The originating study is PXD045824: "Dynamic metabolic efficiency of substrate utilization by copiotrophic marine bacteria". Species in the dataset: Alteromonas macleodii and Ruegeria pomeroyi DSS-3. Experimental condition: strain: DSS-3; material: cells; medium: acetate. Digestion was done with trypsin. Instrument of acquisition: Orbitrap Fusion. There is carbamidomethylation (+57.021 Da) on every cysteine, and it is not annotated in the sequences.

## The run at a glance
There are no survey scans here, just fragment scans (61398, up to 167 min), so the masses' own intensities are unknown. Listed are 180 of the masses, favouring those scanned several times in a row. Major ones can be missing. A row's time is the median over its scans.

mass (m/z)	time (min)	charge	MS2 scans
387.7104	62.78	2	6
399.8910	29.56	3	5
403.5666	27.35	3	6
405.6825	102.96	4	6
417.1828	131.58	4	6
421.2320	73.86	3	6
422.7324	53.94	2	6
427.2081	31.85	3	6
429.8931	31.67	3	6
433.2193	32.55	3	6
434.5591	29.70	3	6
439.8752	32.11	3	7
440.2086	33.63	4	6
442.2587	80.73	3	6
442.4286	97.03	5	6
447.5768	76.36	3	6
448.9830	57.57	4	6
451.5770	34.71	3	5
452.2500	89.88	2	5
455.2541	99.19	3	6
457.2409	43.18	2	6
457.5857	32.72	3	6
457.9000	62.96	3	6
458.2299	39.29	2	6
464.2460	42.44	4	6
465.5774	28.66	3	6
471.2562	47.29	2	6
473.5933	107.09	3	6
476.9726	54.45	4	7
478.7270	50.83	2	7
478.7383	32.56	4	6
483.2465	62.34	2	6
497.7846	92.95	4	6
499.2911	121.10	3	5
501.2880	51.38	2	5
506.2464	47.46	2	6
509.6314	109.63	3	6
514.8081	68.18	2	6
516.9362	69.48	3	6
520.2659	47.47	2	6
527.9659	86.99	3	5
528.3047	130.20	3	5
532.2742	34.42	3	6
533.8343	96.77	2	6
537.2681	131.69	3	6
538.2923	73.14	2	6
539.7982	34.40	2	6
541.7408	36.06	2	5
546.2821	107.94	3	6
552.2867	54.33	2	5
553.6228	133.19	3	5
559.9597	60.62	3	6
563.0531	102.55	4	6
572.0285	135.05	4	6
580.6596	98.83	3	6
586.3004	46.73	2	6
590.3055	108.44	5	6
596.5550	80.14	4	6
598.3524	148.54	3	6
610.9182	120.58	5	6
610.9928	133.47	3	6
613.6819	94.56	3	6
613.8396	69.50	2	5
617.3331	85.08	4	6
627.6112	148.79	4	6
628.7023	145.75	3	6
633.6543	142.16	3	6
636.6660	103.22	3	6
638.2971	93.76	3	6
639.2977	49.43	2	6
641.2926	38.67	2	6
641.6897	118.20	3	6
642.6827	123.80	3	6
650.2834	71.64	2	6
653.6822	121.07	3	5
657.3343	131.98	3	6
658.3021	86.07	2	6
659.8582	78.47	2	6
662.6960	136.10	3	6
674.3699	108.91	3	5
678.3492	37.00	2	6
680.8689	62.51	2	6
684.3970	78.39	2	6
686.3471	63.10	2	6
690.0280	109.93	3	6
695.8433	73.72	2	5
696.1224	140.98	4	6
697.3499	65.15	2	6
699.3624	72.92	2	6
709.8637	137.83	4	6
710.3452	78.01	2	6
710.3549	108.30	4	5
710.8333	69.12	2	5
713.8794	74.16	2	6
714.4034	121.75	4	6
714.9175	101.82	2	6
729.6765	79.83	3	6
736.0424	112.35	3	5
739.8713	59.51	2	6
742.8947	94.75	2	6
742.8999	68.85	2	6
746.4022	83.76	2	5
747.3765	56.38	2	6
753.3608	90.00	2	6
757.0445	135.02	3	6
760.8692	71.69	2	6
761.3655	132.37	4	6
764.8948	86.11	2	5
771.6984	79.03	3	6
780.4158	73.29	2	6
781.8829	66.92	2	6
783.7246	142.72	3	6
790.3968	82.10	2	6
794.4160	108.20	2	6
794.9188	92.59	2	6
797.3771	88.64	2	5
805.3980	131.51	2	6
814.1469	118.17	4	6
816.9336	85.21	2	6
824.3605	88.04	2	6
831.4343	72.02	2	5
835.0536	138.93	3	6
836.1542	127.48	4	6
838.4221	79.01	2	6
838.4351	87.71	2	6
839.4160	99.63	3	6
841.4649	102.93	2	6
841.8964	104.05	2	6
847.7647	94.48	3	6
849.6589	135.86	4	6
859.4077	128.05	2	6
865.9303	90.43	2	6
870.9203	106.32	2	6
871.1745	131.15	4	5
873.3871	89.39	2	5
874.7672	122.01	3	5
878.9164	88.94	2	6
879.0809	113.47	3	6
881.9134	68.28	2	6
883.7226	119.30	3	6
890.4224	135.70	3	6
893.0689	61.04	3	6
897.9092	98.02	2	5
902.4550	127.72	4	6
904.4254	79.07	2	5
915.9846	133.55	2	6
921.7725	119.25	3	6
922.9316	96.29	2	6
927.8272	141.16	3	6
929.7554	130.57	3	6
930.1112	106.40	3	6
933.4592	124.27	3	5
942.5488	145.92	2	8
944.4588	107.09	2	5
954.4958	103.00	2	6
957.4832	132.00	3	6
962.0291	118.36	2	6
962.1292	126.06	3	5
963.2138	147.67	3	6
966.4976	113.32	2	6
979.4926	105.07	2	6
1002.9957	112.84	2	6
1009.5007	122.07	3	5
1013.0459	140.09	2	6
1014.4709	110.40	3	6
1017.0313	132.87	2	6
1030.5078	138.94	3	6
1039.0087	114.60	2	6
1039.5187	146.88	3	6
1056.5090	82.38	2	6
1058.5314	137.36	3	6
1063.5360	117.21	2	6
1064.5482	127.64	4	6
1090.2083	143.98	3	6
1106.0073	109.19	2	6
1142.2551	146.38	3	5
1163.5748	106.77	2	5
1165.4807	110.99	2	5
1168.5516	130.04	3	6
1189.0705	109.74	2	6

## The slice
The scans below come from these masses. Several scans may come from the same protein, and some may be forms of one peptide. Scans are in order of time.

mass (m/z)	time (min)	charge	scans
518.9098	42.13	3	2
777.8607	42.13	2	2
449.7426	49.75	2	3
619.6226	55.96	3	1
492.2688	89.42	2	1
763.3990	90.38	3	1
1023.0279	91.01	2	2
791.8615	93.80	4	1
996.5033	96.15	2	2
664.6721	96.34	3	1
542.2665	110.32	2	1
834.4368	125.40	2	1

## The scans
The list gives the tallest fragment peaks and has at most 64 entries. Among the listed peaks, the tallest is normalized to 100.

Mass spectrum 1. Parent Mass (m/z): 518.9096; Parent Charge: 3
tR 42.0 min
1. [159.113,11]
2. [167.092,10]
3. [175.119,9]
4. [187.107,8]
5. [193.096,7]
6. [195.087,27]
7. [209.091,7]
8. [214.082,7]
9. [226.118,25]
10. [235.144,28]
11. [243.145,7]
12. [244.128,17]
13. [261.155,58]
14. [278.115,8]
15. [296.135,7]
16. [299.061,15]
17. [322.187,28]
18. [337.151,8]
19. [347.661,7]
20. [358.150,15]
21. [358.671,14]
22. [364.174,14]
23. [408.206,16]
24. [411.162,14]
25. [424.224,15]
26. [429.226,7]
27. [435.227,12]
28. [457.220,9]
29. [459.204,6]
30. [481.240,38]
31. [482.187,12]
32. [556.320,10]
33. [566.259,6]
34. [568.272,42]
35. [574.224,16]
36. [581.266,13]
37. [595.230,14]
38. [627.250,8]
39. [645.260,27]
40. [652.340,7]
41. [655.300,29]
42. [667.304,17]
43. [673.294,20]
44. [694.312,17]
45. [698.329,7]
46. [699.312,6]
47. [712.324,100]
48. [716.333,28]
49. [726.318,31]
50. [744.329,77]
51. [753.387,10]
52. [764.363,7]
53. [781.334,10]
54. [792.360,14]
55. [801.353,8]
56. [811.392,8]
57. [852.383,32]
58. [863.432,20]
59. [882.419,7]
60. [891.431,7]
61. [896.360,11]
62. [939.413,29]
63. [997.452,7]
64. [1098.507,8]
Top candidate: VYGHTDAVGSSGYNK
Conf.: firm
Other candidates: none close
Protein: OmpA family protein (SPO3088, Q5LNW5)
Interpreted peaks: 261.155 [y2]; 424.224 [y3]; 481.240 [y4]; 568.272 [y5]; 655.300 [y6]; 712.324 [y7]; 811.392 [y8]; 997.452 [y10]; 1098.507 [y11]; 457.220 [b4]; 673.294 [b6]; 337.151 [b6^2]; 744.329 [b7]; 566.259 [b12^2]; 243.145 [y2-H2O]; 244.128 [y2-NH3]; 694.312 [y7-H2O]; 347.661 [y7-H2O^2]; 726.318 [b7-H2O]; 235.144 [a2]; 429.226 [a4]; 716.333 [a7]; 167.092 [GH-CO internal]; 195.087 [GH internal]; 278.115 [YN internal]; 296.135 [GHT internal]; 358.150 [YGH internal]; 411.162 [GHTD internal]

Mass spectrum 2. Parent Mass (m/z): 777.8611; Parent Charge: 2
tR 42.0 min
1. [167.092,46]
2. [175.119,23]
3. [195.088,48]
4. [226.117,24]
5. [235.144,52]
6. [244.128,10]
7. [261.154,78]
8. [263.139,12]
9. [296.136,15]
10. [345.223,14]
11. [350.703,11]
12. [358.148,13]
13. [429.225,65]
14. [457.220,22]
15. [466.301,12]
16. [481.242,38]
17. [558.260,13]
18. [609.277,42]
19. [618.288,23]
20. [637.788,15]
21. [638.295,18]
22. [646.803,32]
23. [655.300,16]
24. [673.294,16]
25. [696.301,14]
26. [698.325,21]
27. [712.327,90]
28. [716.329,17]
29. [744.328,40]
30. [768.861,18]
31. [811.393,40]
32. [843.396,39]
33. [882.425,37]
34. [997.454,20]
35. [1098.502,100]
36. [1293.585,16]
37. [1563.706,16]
Same neutral mass as scan 1, at another charge and at about the same time. Shared peaks include that scan's b7, y2, y4, y6, y7, y8, y10 and y11.
Top candidate: VYGHTDAVGSSGYNK
Conf.: firm
Other candidates: none close
Protein: OmpA family protein (SPO3088, Q5LNW5)
Interpreted peaks: 261.154 [y2]; 481.242 [y4]; 655.300 [y6]; 712.327 [y7]; 811.393 [y8]; 882.425 [y9]; 997.454 [y10]; 1098.502 [y11]; 618.288 [y12^2]; 646.803 [y13^2]; 263.139 [b2]; 457.220 [b4]; 558.260 [b5]; 673.294 [b6]; 744.328 [b7]; 843.396 [b8]; 244.128 [y2-NH3]; 609.277 [y12-H2O^2]; 637.788 [y13-H2O^2]; 638.295 [y13-NH3^2]; 696.301 [b14-NH3^2]; 235.144 [a2]; 429.225 [a4]; 716.329 [a7]; 768.861 [prec-H2O^2]; 167.092 [GH-CO internal]; 195.088 [GH internal]; 296.136 [GHT internal]; 358.148 [YGH internal]

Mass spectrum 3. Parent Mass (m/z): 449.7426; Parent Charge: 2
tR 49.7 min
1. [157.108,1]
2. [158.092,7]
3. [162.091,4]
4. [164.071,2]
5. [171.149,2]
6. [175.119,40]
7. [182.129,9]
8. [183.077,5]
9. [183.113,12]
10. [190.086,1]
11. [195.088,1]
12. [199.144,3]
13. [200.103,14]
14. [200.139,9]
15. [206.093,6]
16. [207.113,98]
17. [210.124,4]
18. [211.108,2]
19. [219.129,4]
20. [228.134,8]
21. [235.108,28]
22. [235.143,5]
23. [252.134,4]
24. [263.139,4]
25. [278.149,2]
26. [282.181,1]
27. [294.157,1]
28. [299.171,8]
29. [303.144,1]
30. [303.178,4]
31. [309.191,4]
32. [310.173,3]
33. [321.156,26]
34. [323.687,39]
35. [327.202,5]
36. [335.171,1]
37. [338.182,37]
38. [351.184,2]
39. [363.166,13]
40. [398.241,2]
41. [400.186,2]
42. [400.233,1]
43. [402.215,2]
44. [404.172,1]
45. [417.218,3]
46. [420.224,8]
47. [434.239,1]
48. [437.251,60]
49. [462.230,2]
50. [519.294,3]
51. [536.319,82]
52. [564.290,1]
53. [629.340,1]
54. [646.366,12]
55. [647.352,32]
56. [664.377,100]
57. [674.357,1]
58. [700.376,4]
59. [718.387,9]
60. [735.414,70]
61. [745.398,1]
Top candidate: YAQVVYR
Conf.: firm
Other candidates: none close
Protein: OmpA family protein (SPO3088, Q5LNW5)
Interpreted peaks: 175.119 [y1]; 338.182 [y2]; 437.251 [y3]; 536.319 [y4]; 664.377 [y5]; 735.414 [y6]; 235.108 [b2]; 363.166 [b3]; 462.230 [b4]; 157.108 [y1-H2O]; 158.092 [y1-NH3]; 321.156 [y2-NH3]; 420.224 [y3-NH3]; 519.294 [y4-NH3]; 647.352 [y5-NH3]; 718.387 [y6-NH3]; 207.113 [a2]; 335.171 [a3]; 434.239 [a4]; 171.149 [VV-CO internal]; 199.144 [VV internal]; 200.103 [AQ internal]; 200.139 [QV-CO internal]; 228.134 [QV internal]; 235.143 [VY-CO internal]; 263.139 [VY internal]; 299.171 [AQV internal]; 327.202 [QVV internal]; 398.241 [AQVV internal]

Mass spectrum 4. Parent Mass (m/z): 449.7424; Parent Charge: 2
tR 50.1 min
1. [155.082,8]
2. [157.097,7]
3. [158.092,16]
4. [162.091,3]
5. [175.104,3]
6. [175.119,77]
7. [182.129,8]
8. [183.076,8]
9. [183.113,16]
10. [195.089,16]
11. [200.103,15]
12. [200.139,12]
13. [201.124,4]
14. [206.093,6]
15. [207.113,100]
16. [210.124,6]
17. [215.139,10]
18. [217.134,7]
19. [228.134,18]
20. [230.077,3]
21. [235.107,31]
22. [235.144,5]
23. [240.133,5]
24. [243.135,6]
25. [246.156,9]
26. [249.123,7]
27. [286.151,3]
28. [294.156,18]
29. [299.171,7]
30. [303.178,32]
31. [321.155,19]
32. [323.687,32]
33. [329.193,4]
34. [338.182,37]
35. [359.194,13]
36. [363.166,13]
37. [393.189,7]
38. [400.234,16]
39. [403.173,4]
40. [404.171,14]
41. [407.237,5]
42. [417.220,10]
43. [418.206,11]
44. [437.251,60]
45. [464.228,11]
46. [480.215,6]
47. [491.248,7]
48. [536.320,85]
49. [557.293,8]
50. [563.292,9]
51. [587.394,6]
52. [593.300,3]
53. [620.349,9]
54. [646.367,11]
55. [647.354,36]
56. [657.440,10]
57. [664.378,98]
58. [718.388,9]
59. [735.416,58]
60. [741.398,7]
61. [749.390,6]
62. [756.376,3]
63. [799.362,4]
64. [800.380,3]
The same precursor as scan 3 and at about the same time. Recurring here: scan 3's b2, b3, y1, y2, y3, y4, y5 and y6.
Top candidate: YAQVVYR
Conf.: firm
Other candidates: none close
Protein: OmpA family protein (SPO3088, Q5LNW5)
Interpreted peaks: 175.119 [y1]; 338.182 [y2]; 437.251 [y3]; 536.320 [y4]; 664.378 [y5]; 735.416 [y6]; 235.107 [b2]; 363.166 [b3]; 158.092 [y1-NH3]; 321.155 [y2-NH3]; 647.354 [y5-NH3]; 718.388 [y6-NH3]; 207.113 [a2]; 200.103 [AQ internal]; 200.139 [QV-CO internal]; 228.134 [QV internal]; 299.171 [AQV internal]

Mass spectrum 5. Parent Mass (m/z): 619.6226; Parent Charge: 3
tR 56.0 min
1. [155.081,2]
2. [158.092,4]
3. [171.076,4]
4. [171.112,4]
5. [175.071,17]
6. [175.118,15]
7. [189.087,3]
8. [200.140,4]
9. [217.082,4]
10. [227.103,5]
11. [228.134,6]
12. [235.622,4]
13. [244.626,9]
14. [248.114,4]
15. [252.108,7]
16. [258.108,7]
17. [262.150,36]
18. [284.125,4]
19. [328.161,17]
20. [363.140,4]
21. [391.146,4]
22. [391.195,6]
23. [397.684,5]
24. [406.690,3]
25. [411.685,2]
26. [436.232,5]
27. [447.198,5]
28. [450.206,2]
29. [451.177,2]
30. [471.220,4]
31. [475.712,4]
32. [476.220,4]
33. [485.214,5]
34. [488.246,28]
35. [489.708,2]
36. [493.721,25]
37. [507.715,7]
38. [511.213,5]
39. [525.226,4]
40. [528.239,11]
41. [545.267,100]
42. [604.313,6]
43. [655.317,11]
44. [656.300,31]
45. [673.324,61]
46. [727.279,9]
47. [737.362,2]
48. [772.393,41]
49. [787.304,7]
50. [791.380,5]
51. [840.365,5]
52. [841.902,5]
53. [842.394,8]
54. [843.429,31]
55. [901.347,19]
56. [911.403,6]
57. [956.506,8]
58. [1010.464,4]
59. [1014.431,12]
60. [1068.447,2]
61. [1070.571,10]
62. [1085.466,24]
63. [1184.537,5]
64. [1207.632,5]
Top candidate: SSTDMQHNIAVQGPESR
Conf.: firm
Other candidates: none close
Protein: Trimethylamine-oxide aldolase (tdm, Q5LT52)
Interpreted peaks: 175.118 [y1]; 262.150 [y2]; 391.195 [y3]; 488.246 [y4]; 244.626 [y4^2]; 545.267 [y5]; 673.324 [y6]; 772.393 [y7]; 843.429 [y8]; 956.506 [y9]; 604.313 [y11^2]; 791.380 [y14^2]; 841.902 [y15^2]; 175.071 [b2]; 391.146 [b4]; 787.304 [b7]; 901.347 [b8]; 451.177 [b8^2]; 1014.431 [b9]; 507.715 [b9^2]; 1085.466 [b10]; 1184.537 [b11]; 158.092 [y1-NH3]; 471.220 [y4-NH3]; 235.622 [y4-H2O^2]; 528.239 [y5-NH3]; 655.317 [y6-H2O]; 656.300 [y6-NH3]; 328.161 [y6-H2O^2]; 258.108 [b3-H2O]; 1068.447 [b10-NH3]; 155.081 [GP internal]; 171.076 [ST-H2O internal]; 171.112 [AV internal]; 189.087 [ST internal]; 200.140 [NI-CO internal]; 217.082 [TD internal]; 227.103 [PE internal]; 228.134 [NI internal]; 252.108 [HN internal]; 284.125 [GPE internal]; 436.232 [HNIA internal]

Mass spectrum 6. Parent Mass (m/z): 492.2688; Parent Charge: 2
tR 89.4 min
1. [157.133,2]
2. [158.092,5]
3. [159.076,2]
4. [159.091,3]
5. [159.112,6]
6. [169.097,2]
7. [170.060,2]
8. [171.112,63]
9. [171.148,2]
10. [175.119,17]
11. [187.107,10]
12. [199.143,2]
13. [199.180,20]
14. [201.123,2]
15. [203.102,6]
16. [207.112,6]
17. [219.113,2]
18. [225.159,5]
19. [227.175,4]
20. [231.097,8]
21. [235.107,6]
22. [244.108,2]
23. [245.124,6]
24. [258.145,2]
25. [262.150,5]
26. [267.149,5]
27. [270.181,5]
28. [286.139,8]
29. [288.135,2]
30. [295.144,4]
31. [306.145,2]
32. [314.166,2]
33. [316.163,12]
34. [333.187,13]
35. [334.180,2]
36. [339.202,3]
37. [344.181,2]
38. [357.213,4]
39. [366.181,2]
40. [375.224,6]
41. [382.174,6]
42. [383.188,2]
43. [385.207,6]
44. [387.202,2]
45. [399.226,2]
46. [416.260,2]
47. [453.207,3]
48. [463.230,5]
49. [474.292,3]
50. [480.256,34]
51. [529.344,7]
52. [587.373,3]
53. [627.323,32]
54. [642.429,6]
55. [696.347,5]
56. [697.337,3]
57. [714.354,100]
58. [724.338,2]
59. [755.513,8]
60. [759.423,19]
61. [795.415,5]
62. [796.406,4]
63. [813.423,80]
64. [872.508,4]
Top candidate: AVVSFFASR
Conf.: firm
Other candidates: none close
Protein: OmpA family protein (SPO3088, Q5LNW5)
Interpreted peaks: 175.119 [y1]; 262.150 [y2]; 333.187 [y3]; 480.256 [y4]; 627.323 [y5]; 314.166 [y5^2]; 714.354 [y6]; 813.423 [y7]; 171.112 [b2]; 270.181 [b3]; 357.213 [b4]; 158.092 [y1-NH3]; 245.124 [y2-NH3]; 316.163 [y3-NH3]; 463.230 [y4-NH3]; 696.347 [y6-H2O]; 795.415 [y7-H2O]; 339.202 [b4-H2O]; 159.076 [AS internal]; 159.112 [VS-CO internal]; 169.097 [VS-H2O internal]; 171.148 [VV-CO internal]; 187.107 [VS internal]; 199.143 [VV internal]; 207.112 [SF-CO internal]; 219.113 [FA internal]; 235.107 [SF internal]; 267.149 [FF-CO internal]; 288.135 [FAS-H2O internal]; 295.144 [FF internal]; 306.145 [FAS internal]; 366.181 [FFA internal]; 382.174 [SFF internal]

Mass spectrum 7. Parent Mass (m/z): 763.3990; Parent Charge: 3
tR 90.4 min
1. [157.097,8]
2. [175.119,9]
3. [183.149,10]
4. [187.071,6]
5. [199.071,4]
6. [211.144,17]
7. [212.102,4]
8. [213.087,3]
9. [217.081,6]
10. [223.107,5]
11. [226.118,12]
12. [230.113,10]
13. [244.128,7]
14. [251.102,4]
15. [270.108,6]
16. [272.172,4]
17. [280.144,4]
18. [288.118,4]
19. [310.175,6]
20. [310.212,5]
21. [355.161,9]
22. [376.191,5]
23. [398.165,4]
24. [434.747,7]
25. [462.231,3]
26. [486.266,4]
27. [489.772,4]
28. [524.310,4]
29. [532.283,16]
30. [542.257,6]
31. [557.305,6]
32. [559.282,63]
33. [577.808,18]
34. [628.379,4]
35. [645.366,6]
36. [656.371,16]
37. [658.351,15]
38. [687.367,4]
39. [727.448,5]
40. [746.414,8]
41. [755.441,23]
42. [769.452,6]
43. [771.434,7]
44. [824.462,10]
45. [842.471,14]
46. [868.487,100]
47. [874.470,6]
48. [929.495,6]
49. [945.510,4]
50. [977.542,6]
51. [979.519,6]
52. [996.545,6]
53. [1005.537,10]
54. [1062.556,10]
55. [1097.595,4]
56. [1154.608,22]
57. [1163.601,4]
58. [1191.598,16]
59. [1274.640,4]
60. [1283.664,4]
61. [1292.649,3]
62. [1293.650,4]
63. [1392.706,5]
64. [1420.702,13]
Top candidate: SRLEAVVSYGETQPLVPTGER
Conf.: firm
Other candidates: none close
Protein: OmpA family protein (SPO3088, Q5LNW5)
Interpreted peaks: 175.119 [y1]; 462.231 [y4]; 559.282 [y5]; 280.144 [y5^2]; 658.351 [y6]; 771.434 [y7]; 868.487 [y8]; 434.747 [y8^2]; 996.545 [y9]; 1097.595 [y10]; 1283.664 [y12]; 486.266 [b4]; 557.305 [b5]; 656.371 [b6]; 755.441 [b7]; 842.471 [b8]; 1005.537 [b9]; 1062.556 [b10]; 1191.598 [b11]; 1292.649 [b12]; 1420.702 [b13]; 223.107 [y4-NH3^2]; 542.257 [y5-NH3]; 979.519 [y9-NH3]; 489.772 [y9-H2O^2]; 824.462 [b8-H2O]; 1274.640 [b12-H2O]; 628.379 [a6]; 727.448 [a7]; 977.542 [a9]; 1163.601 [a11]; 1392.706 [a13]; 183.149 [PL-CO internal]; 187.071 [GE internal]; 211.144 [PL internal]; 212.102 [TQ-H2O internal]; 226.118 [QP internal]; 230.113 [TQ internal]; 251.102 [SY internal]; 270.108 [GET-H2O internal]; 288.118 [GET internal]; 310.212 [PLV internal]; 1293.650 [b12 isotope]

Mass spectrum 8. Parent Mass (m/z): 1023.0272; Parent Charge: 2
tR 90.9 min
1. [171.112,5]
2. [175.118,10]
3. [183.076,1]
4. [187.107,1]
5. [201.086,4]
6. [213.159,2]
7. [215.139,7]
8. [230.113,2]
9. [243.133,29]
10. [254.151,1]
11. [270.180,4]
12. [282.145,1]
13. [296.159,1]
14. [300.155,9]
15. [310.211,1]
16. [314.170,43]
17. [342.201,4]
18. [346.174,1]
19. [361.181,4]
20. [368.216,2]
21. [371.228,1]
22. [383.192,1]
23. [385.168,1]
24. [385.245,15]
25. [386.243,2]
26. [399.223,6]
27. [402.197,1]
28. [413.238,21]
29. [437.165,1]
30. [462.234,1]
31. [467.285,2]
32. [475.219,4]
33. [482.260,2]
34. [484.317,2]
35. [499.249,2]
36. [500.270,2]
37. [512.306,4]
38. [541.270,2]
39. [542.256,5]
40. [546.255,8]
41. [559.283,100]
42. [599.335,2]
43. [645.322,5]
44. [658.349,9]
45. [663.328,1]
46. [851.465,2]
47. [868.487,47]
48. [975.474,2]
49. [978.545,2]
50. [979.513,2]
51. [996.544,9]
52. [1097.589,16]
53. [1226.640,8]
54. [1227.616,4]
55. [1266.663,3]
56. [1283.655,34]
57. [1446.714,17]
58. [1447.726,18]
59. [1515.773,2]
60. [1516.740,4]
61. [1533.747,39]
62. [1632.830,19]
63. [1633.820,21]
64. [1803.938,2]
Compared with scan 7, this peptide measures about 243.14 Da lighter. The peaks in common include that scan's y1, y4, y5, y6, y8, y9, y10 and y12. Shifted by that mass: scan 7's b4 to 243.133 (b2 here), b5 to 314.170 (b3 here), b6 to 413.238 (b4 here), b7 to 512.306 (b5 here), b8 to 599.335 (b6 here).
Top candidate: LEAVVSYGETQPLVPTGER
Conf.: firm
Other candidates: none close
Protein: OmpA family protein (SPO3088, Q5LNW5)
Interpreted peaks: 175.118 [y1]; 361.181 [y3]; 462.234 [y4]; 559.283 [y5]; 658.349 [y6]; 868.487 [y8]; 996.544 [y9]; 1097.589 [y10]; 1226.640 [y11]; 1283.655 [y12]; 1446.714 [y13]; 1533.747 [y14]; 1632.830 [y15]; 243.133 [b2]; 314.170 [b3]; 413.238 [b4]; 512.306 [b5]; 599.335 [b6]; 541.270 [y5-H2O]; 542.256 [y5-NH3]; 851.465 [y8-NH3]; 979.513 [y9-NH3]; 296.159 [b3-H2O]; 215.139 [a2]; 385.245 [a4]; 171.112 [AV internal]; 183.076 [EA-H2O internal]; 187.107 [VS internal]; 201.086 [EA internal]; 213.159 [LV internal]; 230.113 [TQ internal]; 270.180 [AVV internal]; 282.145 [EAV-H2O internal]; 300.155 [EAV internal]; 310.211 [PLV internal]; 385.168 [PTGE internal]; 399.223 [EAVV internal]; 437.165 [SYGE internal]; 1447.726 [y13 isotope]; 1633.820 [y15 isotope]

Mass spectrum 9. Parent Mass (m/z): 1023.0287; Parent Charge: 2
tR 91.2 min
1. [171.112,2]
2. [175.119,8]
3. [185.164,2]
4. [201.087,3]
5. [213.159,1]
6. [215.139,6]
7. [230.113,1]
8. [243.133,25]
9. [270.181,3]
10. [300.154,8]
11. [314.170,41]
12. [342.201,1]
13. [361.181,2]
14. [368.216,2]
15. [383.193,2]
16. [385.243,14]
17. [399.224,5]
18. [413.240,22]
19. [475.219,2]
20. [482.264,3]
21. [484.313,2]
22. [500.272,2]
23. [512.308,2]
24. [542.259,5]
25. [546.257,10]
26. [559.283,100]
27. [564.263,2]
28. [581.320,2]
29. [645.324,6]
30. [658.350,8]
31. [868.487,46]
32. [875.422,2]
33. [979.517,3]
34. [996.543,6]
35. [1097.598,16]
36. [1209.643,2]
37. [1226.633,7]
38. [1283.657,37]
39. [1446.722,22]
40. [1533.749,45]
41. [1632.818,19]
The same precursor as scan 8 and at about the same time. Shared peaks include scan 8's y8, y9, y10, y11, y12, y13, y14 and y15.
Top candidate: LEAVVSYGETQPLVPTGER
Conf.: firm
Other candidates: none close
Protein: OmpA family protein (SPO3088, Q5LNW5)
Interpreted peaks: 175.119 [y1]; 361.181 [y3]; 559.283 [y5]; 658.350 [y6]; 868.487 [y8]; 996.543 [y9]; 1097.598 [y10]; 1226.633 [y11]; 1283.657 [y12]; 1446.722 [y13]; 1533.749 [y14]; 1632.818 [y15]; 243.133 [b2]; 314.170 [b3]; 413.240 [b4]; 512.308 [b5]; 542.259 [y5-NH3]; 979.517 [y9-NH3]; 215.139 [a2]; 385.243 [a4]; 484.313 [a5]; 171.112 [AV internal]; 185.164 [LV-CO internal]; 201.087 [EA internal]; 213.159 [LV internal]; 230.113 [TQ internal]; 270.181 [AVV internal]; 300.154 [EAV internal]; 399.224 [EAVV internal]

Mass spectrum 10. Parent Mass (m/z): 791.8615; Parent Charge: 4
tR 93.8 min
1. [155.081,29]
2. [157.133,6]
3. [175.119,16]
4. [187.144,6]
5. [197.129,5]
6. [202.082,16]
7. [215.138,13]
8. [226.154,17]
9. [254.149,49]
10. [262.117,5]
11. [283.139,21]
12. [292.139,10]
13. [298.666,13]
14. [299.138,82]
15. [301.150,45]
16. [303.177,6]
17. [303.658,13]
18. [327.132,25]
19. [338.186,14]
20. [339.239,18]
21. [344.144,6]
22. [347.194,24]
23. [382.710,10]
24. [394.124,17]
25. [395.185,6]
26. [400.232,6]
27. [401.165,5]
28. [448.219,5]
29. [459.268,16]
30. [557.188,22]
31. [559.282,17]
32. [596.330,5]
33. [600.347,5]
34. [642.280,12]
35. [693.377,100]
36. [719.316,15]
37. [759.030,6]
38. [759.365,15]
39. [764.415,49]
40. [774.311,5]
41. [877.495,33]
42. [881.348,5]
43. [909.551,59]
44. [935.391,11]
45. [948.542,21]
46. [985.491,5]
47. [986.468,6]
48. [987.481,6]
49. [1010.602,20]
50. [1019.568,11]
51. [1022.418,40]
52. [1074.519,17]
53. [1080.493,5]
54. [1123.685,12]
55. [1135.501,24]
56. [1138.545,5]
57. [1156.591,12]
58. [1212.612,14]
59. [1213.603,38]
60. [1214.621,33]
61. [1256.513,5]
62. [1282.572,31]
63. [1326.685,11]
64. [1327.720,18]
Top candidate: YYDDIGYPGHINCSDNFNAALAPHGVAGR
Conf.: good
Other candidates: none close
Protein: Trimethylamine-oxide aldolase (tdm, Q5LT52)
Interpreted peaks: 175.119 [y1]; 303.177 [y3]; 459.268 [y5]; 596.330 [y6]; 298.666 [y6^2]; 693.377 [y7]; 347.194 [y7^2]; 764.415 [y8]; 382.710 [y8^2]; 877.495 [y9]; 948.542 [y10]; 1019.568 [y11]; 759.030 [y22^3]; 327.132 [b2]; 557.188 [b4]; 299.138 [a2]; 292.139 [PGH internal]; 344.144 [DDI internal]; 394.124 [YDD internal]; 401.165 [DDIG internal]; 759.365 [y22^3 isotope]

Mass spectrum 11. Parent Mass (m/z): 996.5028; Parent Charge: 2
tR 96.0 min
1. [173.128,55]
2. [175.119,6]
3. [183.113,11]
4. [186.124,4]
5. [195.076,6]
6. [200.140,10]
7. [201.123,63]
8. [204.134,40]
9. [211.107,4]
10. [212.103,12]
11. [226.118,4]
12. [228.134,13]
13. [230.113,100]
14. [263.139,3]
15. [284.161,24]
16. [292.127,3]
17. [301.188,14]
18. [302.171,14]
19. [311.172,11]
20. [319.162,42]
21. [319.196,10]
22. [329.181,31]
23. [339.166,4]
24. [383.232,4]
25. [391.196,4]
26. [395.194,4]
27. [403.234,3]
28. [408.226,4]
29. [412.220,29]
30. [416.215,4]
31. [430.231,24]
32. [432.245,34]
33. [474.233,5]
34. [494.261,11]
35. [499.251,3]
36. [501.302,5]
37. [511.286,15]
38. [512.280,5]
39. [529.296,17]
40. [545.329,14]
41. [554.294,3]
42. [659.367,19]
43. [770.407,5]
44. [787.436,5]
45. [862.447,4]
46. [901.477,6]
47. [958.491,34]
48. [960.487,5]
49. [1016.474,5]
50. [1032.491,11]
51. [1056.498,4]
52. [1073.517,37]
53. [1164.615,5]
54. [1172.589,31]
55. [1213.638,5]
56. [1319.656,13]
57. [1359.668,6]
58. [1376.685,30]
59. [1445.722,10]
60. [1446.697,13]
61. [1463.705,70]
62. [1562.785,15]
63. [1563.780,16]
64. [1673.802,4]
Top candidate: TVTQVSGFVDGNQNLLDGK
Conf.: firm
Other candidates: none close
Protein: OmpA family protein (SPO3088, Q5LNW5)
Interpreted peaks: 204.134 [y2]; 319.162 [y3]; 432.245 [y4]; 545.329 [y5]; 659.367 [y6]; 787.436 [y7]; 901.477 [y8]; 958.491 [y9]; 1073.517 [y10]; 1172.589 [y11]; 1319.656 [y12]; 1376.685 [y13]; 1463.705 [y14]; 1562.785 [y15]; 201.123 [b2]; 302.171 [b3]; 430.231 [b4]; 529.296 [b5]; 186.124 [y2-H2O]; 770.407 [y7-NH3]; 1056.498 [y10-NH3]; 1359.668 [y13-NH3]; 1445.722 [y14-H2O]; 1446.697 [y14-NH3]; 1673.802 [y16-NH3]; 183.113 [b2-H2O]; 284.161 [b3-H2O]; 412.220 [b4-H2O]; 511.286 [b5-H2O]; 512.280 [b5-NH3]; 173.128 [a2]; 501.302 [a5]; 200.140 [QV-CO internal]; 212.103 [TQ-H2O internal]; 228.134 [QV internal]; 230.113 [TQ internal]; 292.127 [SGF internal]; 311.172 [VTQ-H2O internal]; 329.181 [VTQ internal]; 391.196 [VSGF internal]; 416.215 [TQVS internal]; 1563.780 [y15 isotope]

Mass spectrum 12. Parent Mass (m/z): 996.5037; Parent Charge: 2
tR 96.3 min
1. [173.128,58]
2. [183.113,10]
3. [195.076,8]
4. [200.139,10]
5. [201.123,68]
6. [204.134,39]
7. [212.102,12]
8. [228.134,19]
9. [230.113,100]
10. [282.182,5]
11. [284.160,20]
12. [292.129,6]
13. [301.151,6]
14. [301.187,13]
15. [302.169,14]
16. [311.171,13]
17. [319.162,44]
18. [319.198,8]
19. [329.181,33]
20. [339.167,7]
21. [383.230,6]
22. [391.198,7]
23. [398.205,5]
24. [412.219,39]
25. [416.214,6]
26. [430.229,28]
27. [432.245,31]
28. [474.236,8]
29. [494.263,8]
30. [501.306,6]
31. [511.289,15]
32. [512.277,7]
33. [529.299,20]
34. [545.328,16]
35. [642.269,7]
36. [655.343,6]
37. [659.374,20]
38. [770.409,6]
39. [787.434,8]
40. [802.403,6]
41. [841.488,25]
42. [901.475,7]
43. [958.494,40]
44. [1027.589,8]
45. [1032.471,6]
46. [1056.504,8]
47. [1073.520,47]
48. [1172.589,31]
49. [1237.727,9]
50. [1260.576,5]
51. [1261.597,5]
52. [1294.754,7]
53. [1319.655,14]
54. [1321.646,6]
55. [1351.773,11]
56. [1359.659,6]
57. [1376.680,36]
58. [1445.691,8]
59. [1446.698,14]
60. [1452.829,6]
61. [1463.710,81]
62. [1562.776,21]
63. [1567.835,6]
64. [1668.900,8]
Same precursor as scan 11 and at about the same time. The peaks in common include scan 11's y8, y9, y10, y11, y12, y13, y14 and y15.
Top candidate: TVTQVSGFVDGNQNLLDGK
Conf.: firm
Other candidates: none close
Protein: OmpA family protein (SPO3088, Q5LNW5)
Interpreted peaks: 204.134 [y2]; 319.162 [y3]; 432.245 [y4]; 545.328 [y5]; 659.374 [y6]; 787.434 [y7]; 901.475 [y8]; 958.494 [y9]; 1073.520 [y10]; 1172.589 [y11]; 1319.655 [y12]; 1376.680 [y13]; 1463.710 [y14]; 1562.776 [y15]; 201.123 [b2]; 302.169 [b3]; 430.229 [b4]; 529.299 [b5]; 301.151 [y3-H2O]; 770.409 [y7-NH3]; 1359.659 [y13-NH3]; 1445.691 [y14-H2O]; 183.113 [b2-H2O]; 284.160 [b3-H2O]; 412.219 [b4-H2O]; 511.289 [b5-H2O]; 655.343 [b7-H2O]; 802.403 [b8-H2O]; 173.128 [a2]; 501.306 [a5]; 200.139 [QV-CO internal]; 212.102 [TQ-H2O internal]; 228.134 [QV internal]; 230.113 [TQ internal]; 292.129 [SGF internal]; 311.171 [VTQ-H2O internal]; 329.181 [VTQ internal]; 391.198 [VSGF internal]; 416.214 [TQVS internal]

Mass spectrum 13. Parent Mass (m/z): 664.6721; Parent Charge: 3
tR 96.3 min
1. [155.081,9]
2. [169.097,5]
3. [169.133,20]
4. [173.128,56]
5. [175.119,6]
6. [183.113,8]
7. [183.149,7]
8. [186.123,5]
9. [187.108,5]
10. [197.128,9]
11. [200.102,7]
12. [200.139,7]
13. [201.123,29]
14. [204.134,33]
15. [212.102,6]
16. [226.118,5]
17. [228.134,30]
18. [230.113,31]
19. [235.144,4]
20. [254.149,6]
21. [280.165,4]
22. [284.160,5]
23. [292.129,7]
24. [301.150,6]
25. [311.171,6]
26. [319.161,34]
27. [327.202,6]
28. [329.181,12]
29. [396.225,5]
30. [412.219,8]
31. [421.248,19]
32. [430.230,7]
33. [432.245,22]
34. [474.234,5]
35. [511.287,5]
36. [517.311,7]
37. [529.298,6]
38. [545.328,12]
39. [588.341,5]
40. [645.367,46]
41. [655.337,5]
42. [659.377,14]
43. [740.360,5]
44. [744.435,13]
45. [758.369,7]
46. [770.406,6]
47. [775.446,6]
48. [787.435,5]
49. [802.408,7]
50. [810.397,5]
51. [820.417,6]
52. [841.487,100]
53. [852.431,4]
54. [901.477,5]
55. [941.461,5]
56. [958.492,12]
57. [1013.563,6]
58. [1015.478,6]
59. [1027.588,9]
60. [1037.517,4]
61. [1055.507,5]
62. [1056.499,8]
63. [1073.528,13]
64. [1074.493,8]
The same neutral mass as scan 12, in a different charge state and at about the same time. The peaks in common include that scan's y3, y4, y5, y6, y7, y8, y9 and y10.
Top candidate: TVTQVSGFVDGNQNLLDGK
Conf.: firm
Other candidates: none close
Protein: OmpA family protein (SPO3088, Q5LNW5)
Interpreted peaks: 204.134 [y2]; 319.161 [y3]; 432.245 [y4]; 545.328 [y5]; 659.377 [y6]; 787.435 [y7]; 901.477 [y8]; 958.492 [y9]; 1073.528 [y10]; 201.123 [b2]; 430.230 [b4]; 529.298 [b5]; 820.417 [b8]; 186.123 [y2-H2O]; 187.108 [y2-NH3]; 301.150 [y3-H2O]; 770.406 [y7-NH3]; 941.461 [y9-NH3]; 1055.507 [y10-H2O]; 1056.499 [y10-NH3]; 183.113 [b2-H2O]; 284.160 [b3-H2O]; 412.219 [b4-H2O]; 511.287 [b5-H2O]; 655.337 [b7-H2O]; 802.408 [b8-H2O]; 173.128 [a2]; 200.139 [QV-CO internal]; 212.102 [TQ-H2O internal]; 228.134 [QV internal]; 230.113 [TQ internal]; 292.129 [SGF internal]; 311.171 [VTQ-H2O internal]; 329.181 [VTQ internal]

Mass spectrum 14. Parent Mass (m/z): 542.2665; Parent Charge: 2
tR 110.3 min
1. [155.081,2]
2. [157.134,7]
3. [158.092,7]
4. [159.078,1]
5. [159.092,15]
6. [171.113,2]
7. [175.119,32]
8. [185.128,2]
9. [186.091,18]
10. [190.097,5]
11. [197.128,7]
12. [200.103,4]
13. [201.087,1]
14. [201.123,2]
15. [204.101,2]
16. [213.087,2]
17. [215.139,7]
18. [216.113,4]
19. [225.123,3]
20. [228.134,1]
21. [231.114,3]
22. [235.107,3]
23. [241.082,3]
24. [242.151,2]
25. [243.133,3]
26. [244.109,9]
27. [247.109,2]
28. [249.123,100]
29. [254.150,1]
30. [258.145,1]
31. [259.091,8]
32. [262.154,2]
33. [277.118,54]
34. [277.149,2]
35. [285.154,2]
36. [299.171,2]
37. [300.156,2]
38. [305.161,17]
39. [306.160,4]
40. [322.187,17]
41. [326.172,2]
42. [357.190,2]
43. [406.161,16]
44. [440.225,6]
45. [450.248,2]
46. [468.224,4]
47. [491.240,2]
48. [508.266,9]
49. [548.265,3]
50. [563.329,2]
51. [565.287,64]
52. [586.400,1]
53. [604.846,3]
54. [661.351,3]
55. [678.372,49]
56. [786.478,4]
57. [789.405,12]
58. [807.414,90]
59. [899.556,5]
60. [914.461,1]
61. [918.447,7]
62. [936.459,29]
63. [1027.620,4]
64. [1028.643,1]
Top candidate: FEELGWFR
Conf.: firm
Other candidates: none close
Protein: Trimethylamine-oxide aldolase (tdm, Q5LT52)
Interpreted peaks: 175.119 [y1]; 322.187 [y2]; 508.266 [y3]; 565.287 [y4]; 678.372 [y5]; 807.414 [y6]; 936.459 [y7]; 277.118 [b2]; 406.161 [b3]; 158.092 [y1-NH3]; 305.161 [y2-NH3]; 491.240 [y3-NH3]; 548.265 [y4-NH3]; 661.351 [y5-NH3]; 789.405 [y6-H2O]; 918.447 [y7-H2O]; 249.123 [a2]; 171.113 [LG internal]; 215.139 [EL-CO internal]; 216.113 [GW-CO internal]; 225.123 [EL-H2O internal]; 241.082 [EE-H2O internal]; 243.133 [EL internal]; 244.109 [GW internal]; 259.091 [EE internal]; 300.156 [ELG internal]; 357.190 [LGW internal]; 159.092 [immonium W]

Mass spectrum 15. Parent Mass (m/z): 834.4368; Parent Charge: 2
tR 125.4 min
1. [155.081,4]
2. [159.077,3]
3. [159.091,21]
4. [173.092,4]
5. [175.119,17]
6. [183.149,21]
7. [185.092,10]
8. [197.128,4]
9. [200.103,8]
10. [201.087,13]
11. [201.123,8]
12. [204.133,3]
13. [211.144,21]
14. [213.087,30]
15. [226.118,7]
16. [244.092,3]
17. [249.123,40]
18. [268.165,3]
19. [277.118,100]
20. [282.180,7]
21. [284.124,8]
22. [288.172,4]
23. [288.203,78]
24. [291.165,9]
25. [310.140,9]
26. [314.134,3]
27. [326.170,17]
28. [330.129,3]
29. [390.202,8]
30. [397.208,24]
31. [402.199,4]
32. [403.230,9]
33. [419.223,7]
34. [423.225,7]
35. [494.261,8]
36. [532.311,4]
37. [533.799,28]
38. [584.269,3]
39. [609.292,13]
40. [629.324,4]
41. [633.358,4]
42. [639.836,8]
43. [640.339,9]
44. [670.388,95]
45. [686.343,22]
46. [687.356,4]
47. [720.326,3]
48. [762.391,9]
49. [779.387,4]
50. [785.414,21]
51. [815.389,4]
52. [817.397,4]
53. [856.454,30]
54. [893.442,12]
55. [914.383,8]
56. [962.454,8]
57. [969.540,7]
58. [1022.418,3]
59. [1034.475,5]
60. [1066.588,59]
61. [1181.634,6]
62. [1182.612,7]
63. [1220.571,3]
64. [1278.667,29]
Top candidate: FELPDPLADPVADIR
Conf.: firm
Other candidates: none close
Protein: Trimethylamine-oxide aldolase (tdm, Q5LT52)
Interpreted peaks: 175.119 [y1]; 288.203 [y2]; 403.230 [y3]; 670.388 [y6]; 785.414 [y7]; 856.454 [y8]; 969.540 [y9]; 1066.588 [y10]; 533.799 [y10^2]; 1278.667 [y12]; 639.836 [y12^2]; 277.118 [b2]; 390.202 [b3]; 584.269 [b5-H2O]; 249.123 [a2]; 183.149 [LP-CO internal]; 185.092 [PD-CO internal]; 197.128 [PV internal]; 211.144 [LP internal]; 213.087 [PD internal]; 268.165 [PVA internal]; 282.180 [PLA internal]; 284.124 [ADP internal]; 310.140 [PDP internal]; 326.170 [LPD internal]; 397.208 [DPLA internal]; 423.225 [LPDP internal]; 494.261 [PDPLA internal]; 609.292 [PDPLAD internal]; 640.339 [y12^2 isotope]
Probably mixed in: AEEAQAAGADIVGAEDLMETIQSGK/3 at m/z 835.40, with 201.087 [b2]; 204.133 [y2]; 291.165 [y3]; 330.129 [b3]; 419.223 [y4]; 532.311 [y5]; 633.358 [y6]; 893.442 [y8]; 914.383 [b10]

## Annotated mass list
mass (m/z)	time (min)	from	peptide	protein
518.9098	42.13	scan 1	VYGHTDAVGSSGYNK	OmpA family protein (Q5LNW5)
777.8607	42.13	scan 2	VYGHTDAVGSSGYNK	OmpA family protein (Q5LNW5)
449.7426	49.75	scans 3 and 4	YAQVVYR	OmpA family protein (Q5LNW5)
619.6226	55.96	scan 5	SSTDMQHNIAVQGPESR	tdm
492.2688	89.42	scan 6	AVVSFFASR	OmpA family protein (Q5LNW5)
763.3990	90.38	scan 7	SRLEAVVSYGETQPLVPTGER	OmpA family protein (Q5LNW5)
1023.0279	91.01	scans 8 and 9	LEAVVSYGETQPLVPTGER	OmpA family protein (Q5LNW5)
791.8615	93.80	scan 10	YYDDIGYPGHINCSDNFNAALAPHGVAGR	tdm
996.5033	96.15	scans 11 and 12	TVTQVSGFVDGNQNLLDGK	OmpA family protein (Q5LNW5)
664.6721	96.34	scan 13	TVTQVSGFVDGNQNLLDGK	OmpA family protein (Q5LNW5)
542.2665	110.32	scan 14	FEELGWFR	tdm
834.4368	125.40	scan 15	FELPDPLADPVADIR	tdm

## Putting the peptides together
- Scans 1, 2, 3, 4, 6, 7, 8, 9, 11, 12 and 13: 6 peptides of OmpA family protein (SPO3088, Q5LNW5). These scans cover residues 100-114, 123-131, 136-156 and 163-188 of its 211 residues.
- Scans 5, 10, 14 and 15: 4 peptides of Trimethylamine-oxide aldolase (tdm, Q5LT52). These scans cover residues 179-193, 291-319, 546-562 and 578-585 of its 789 residues.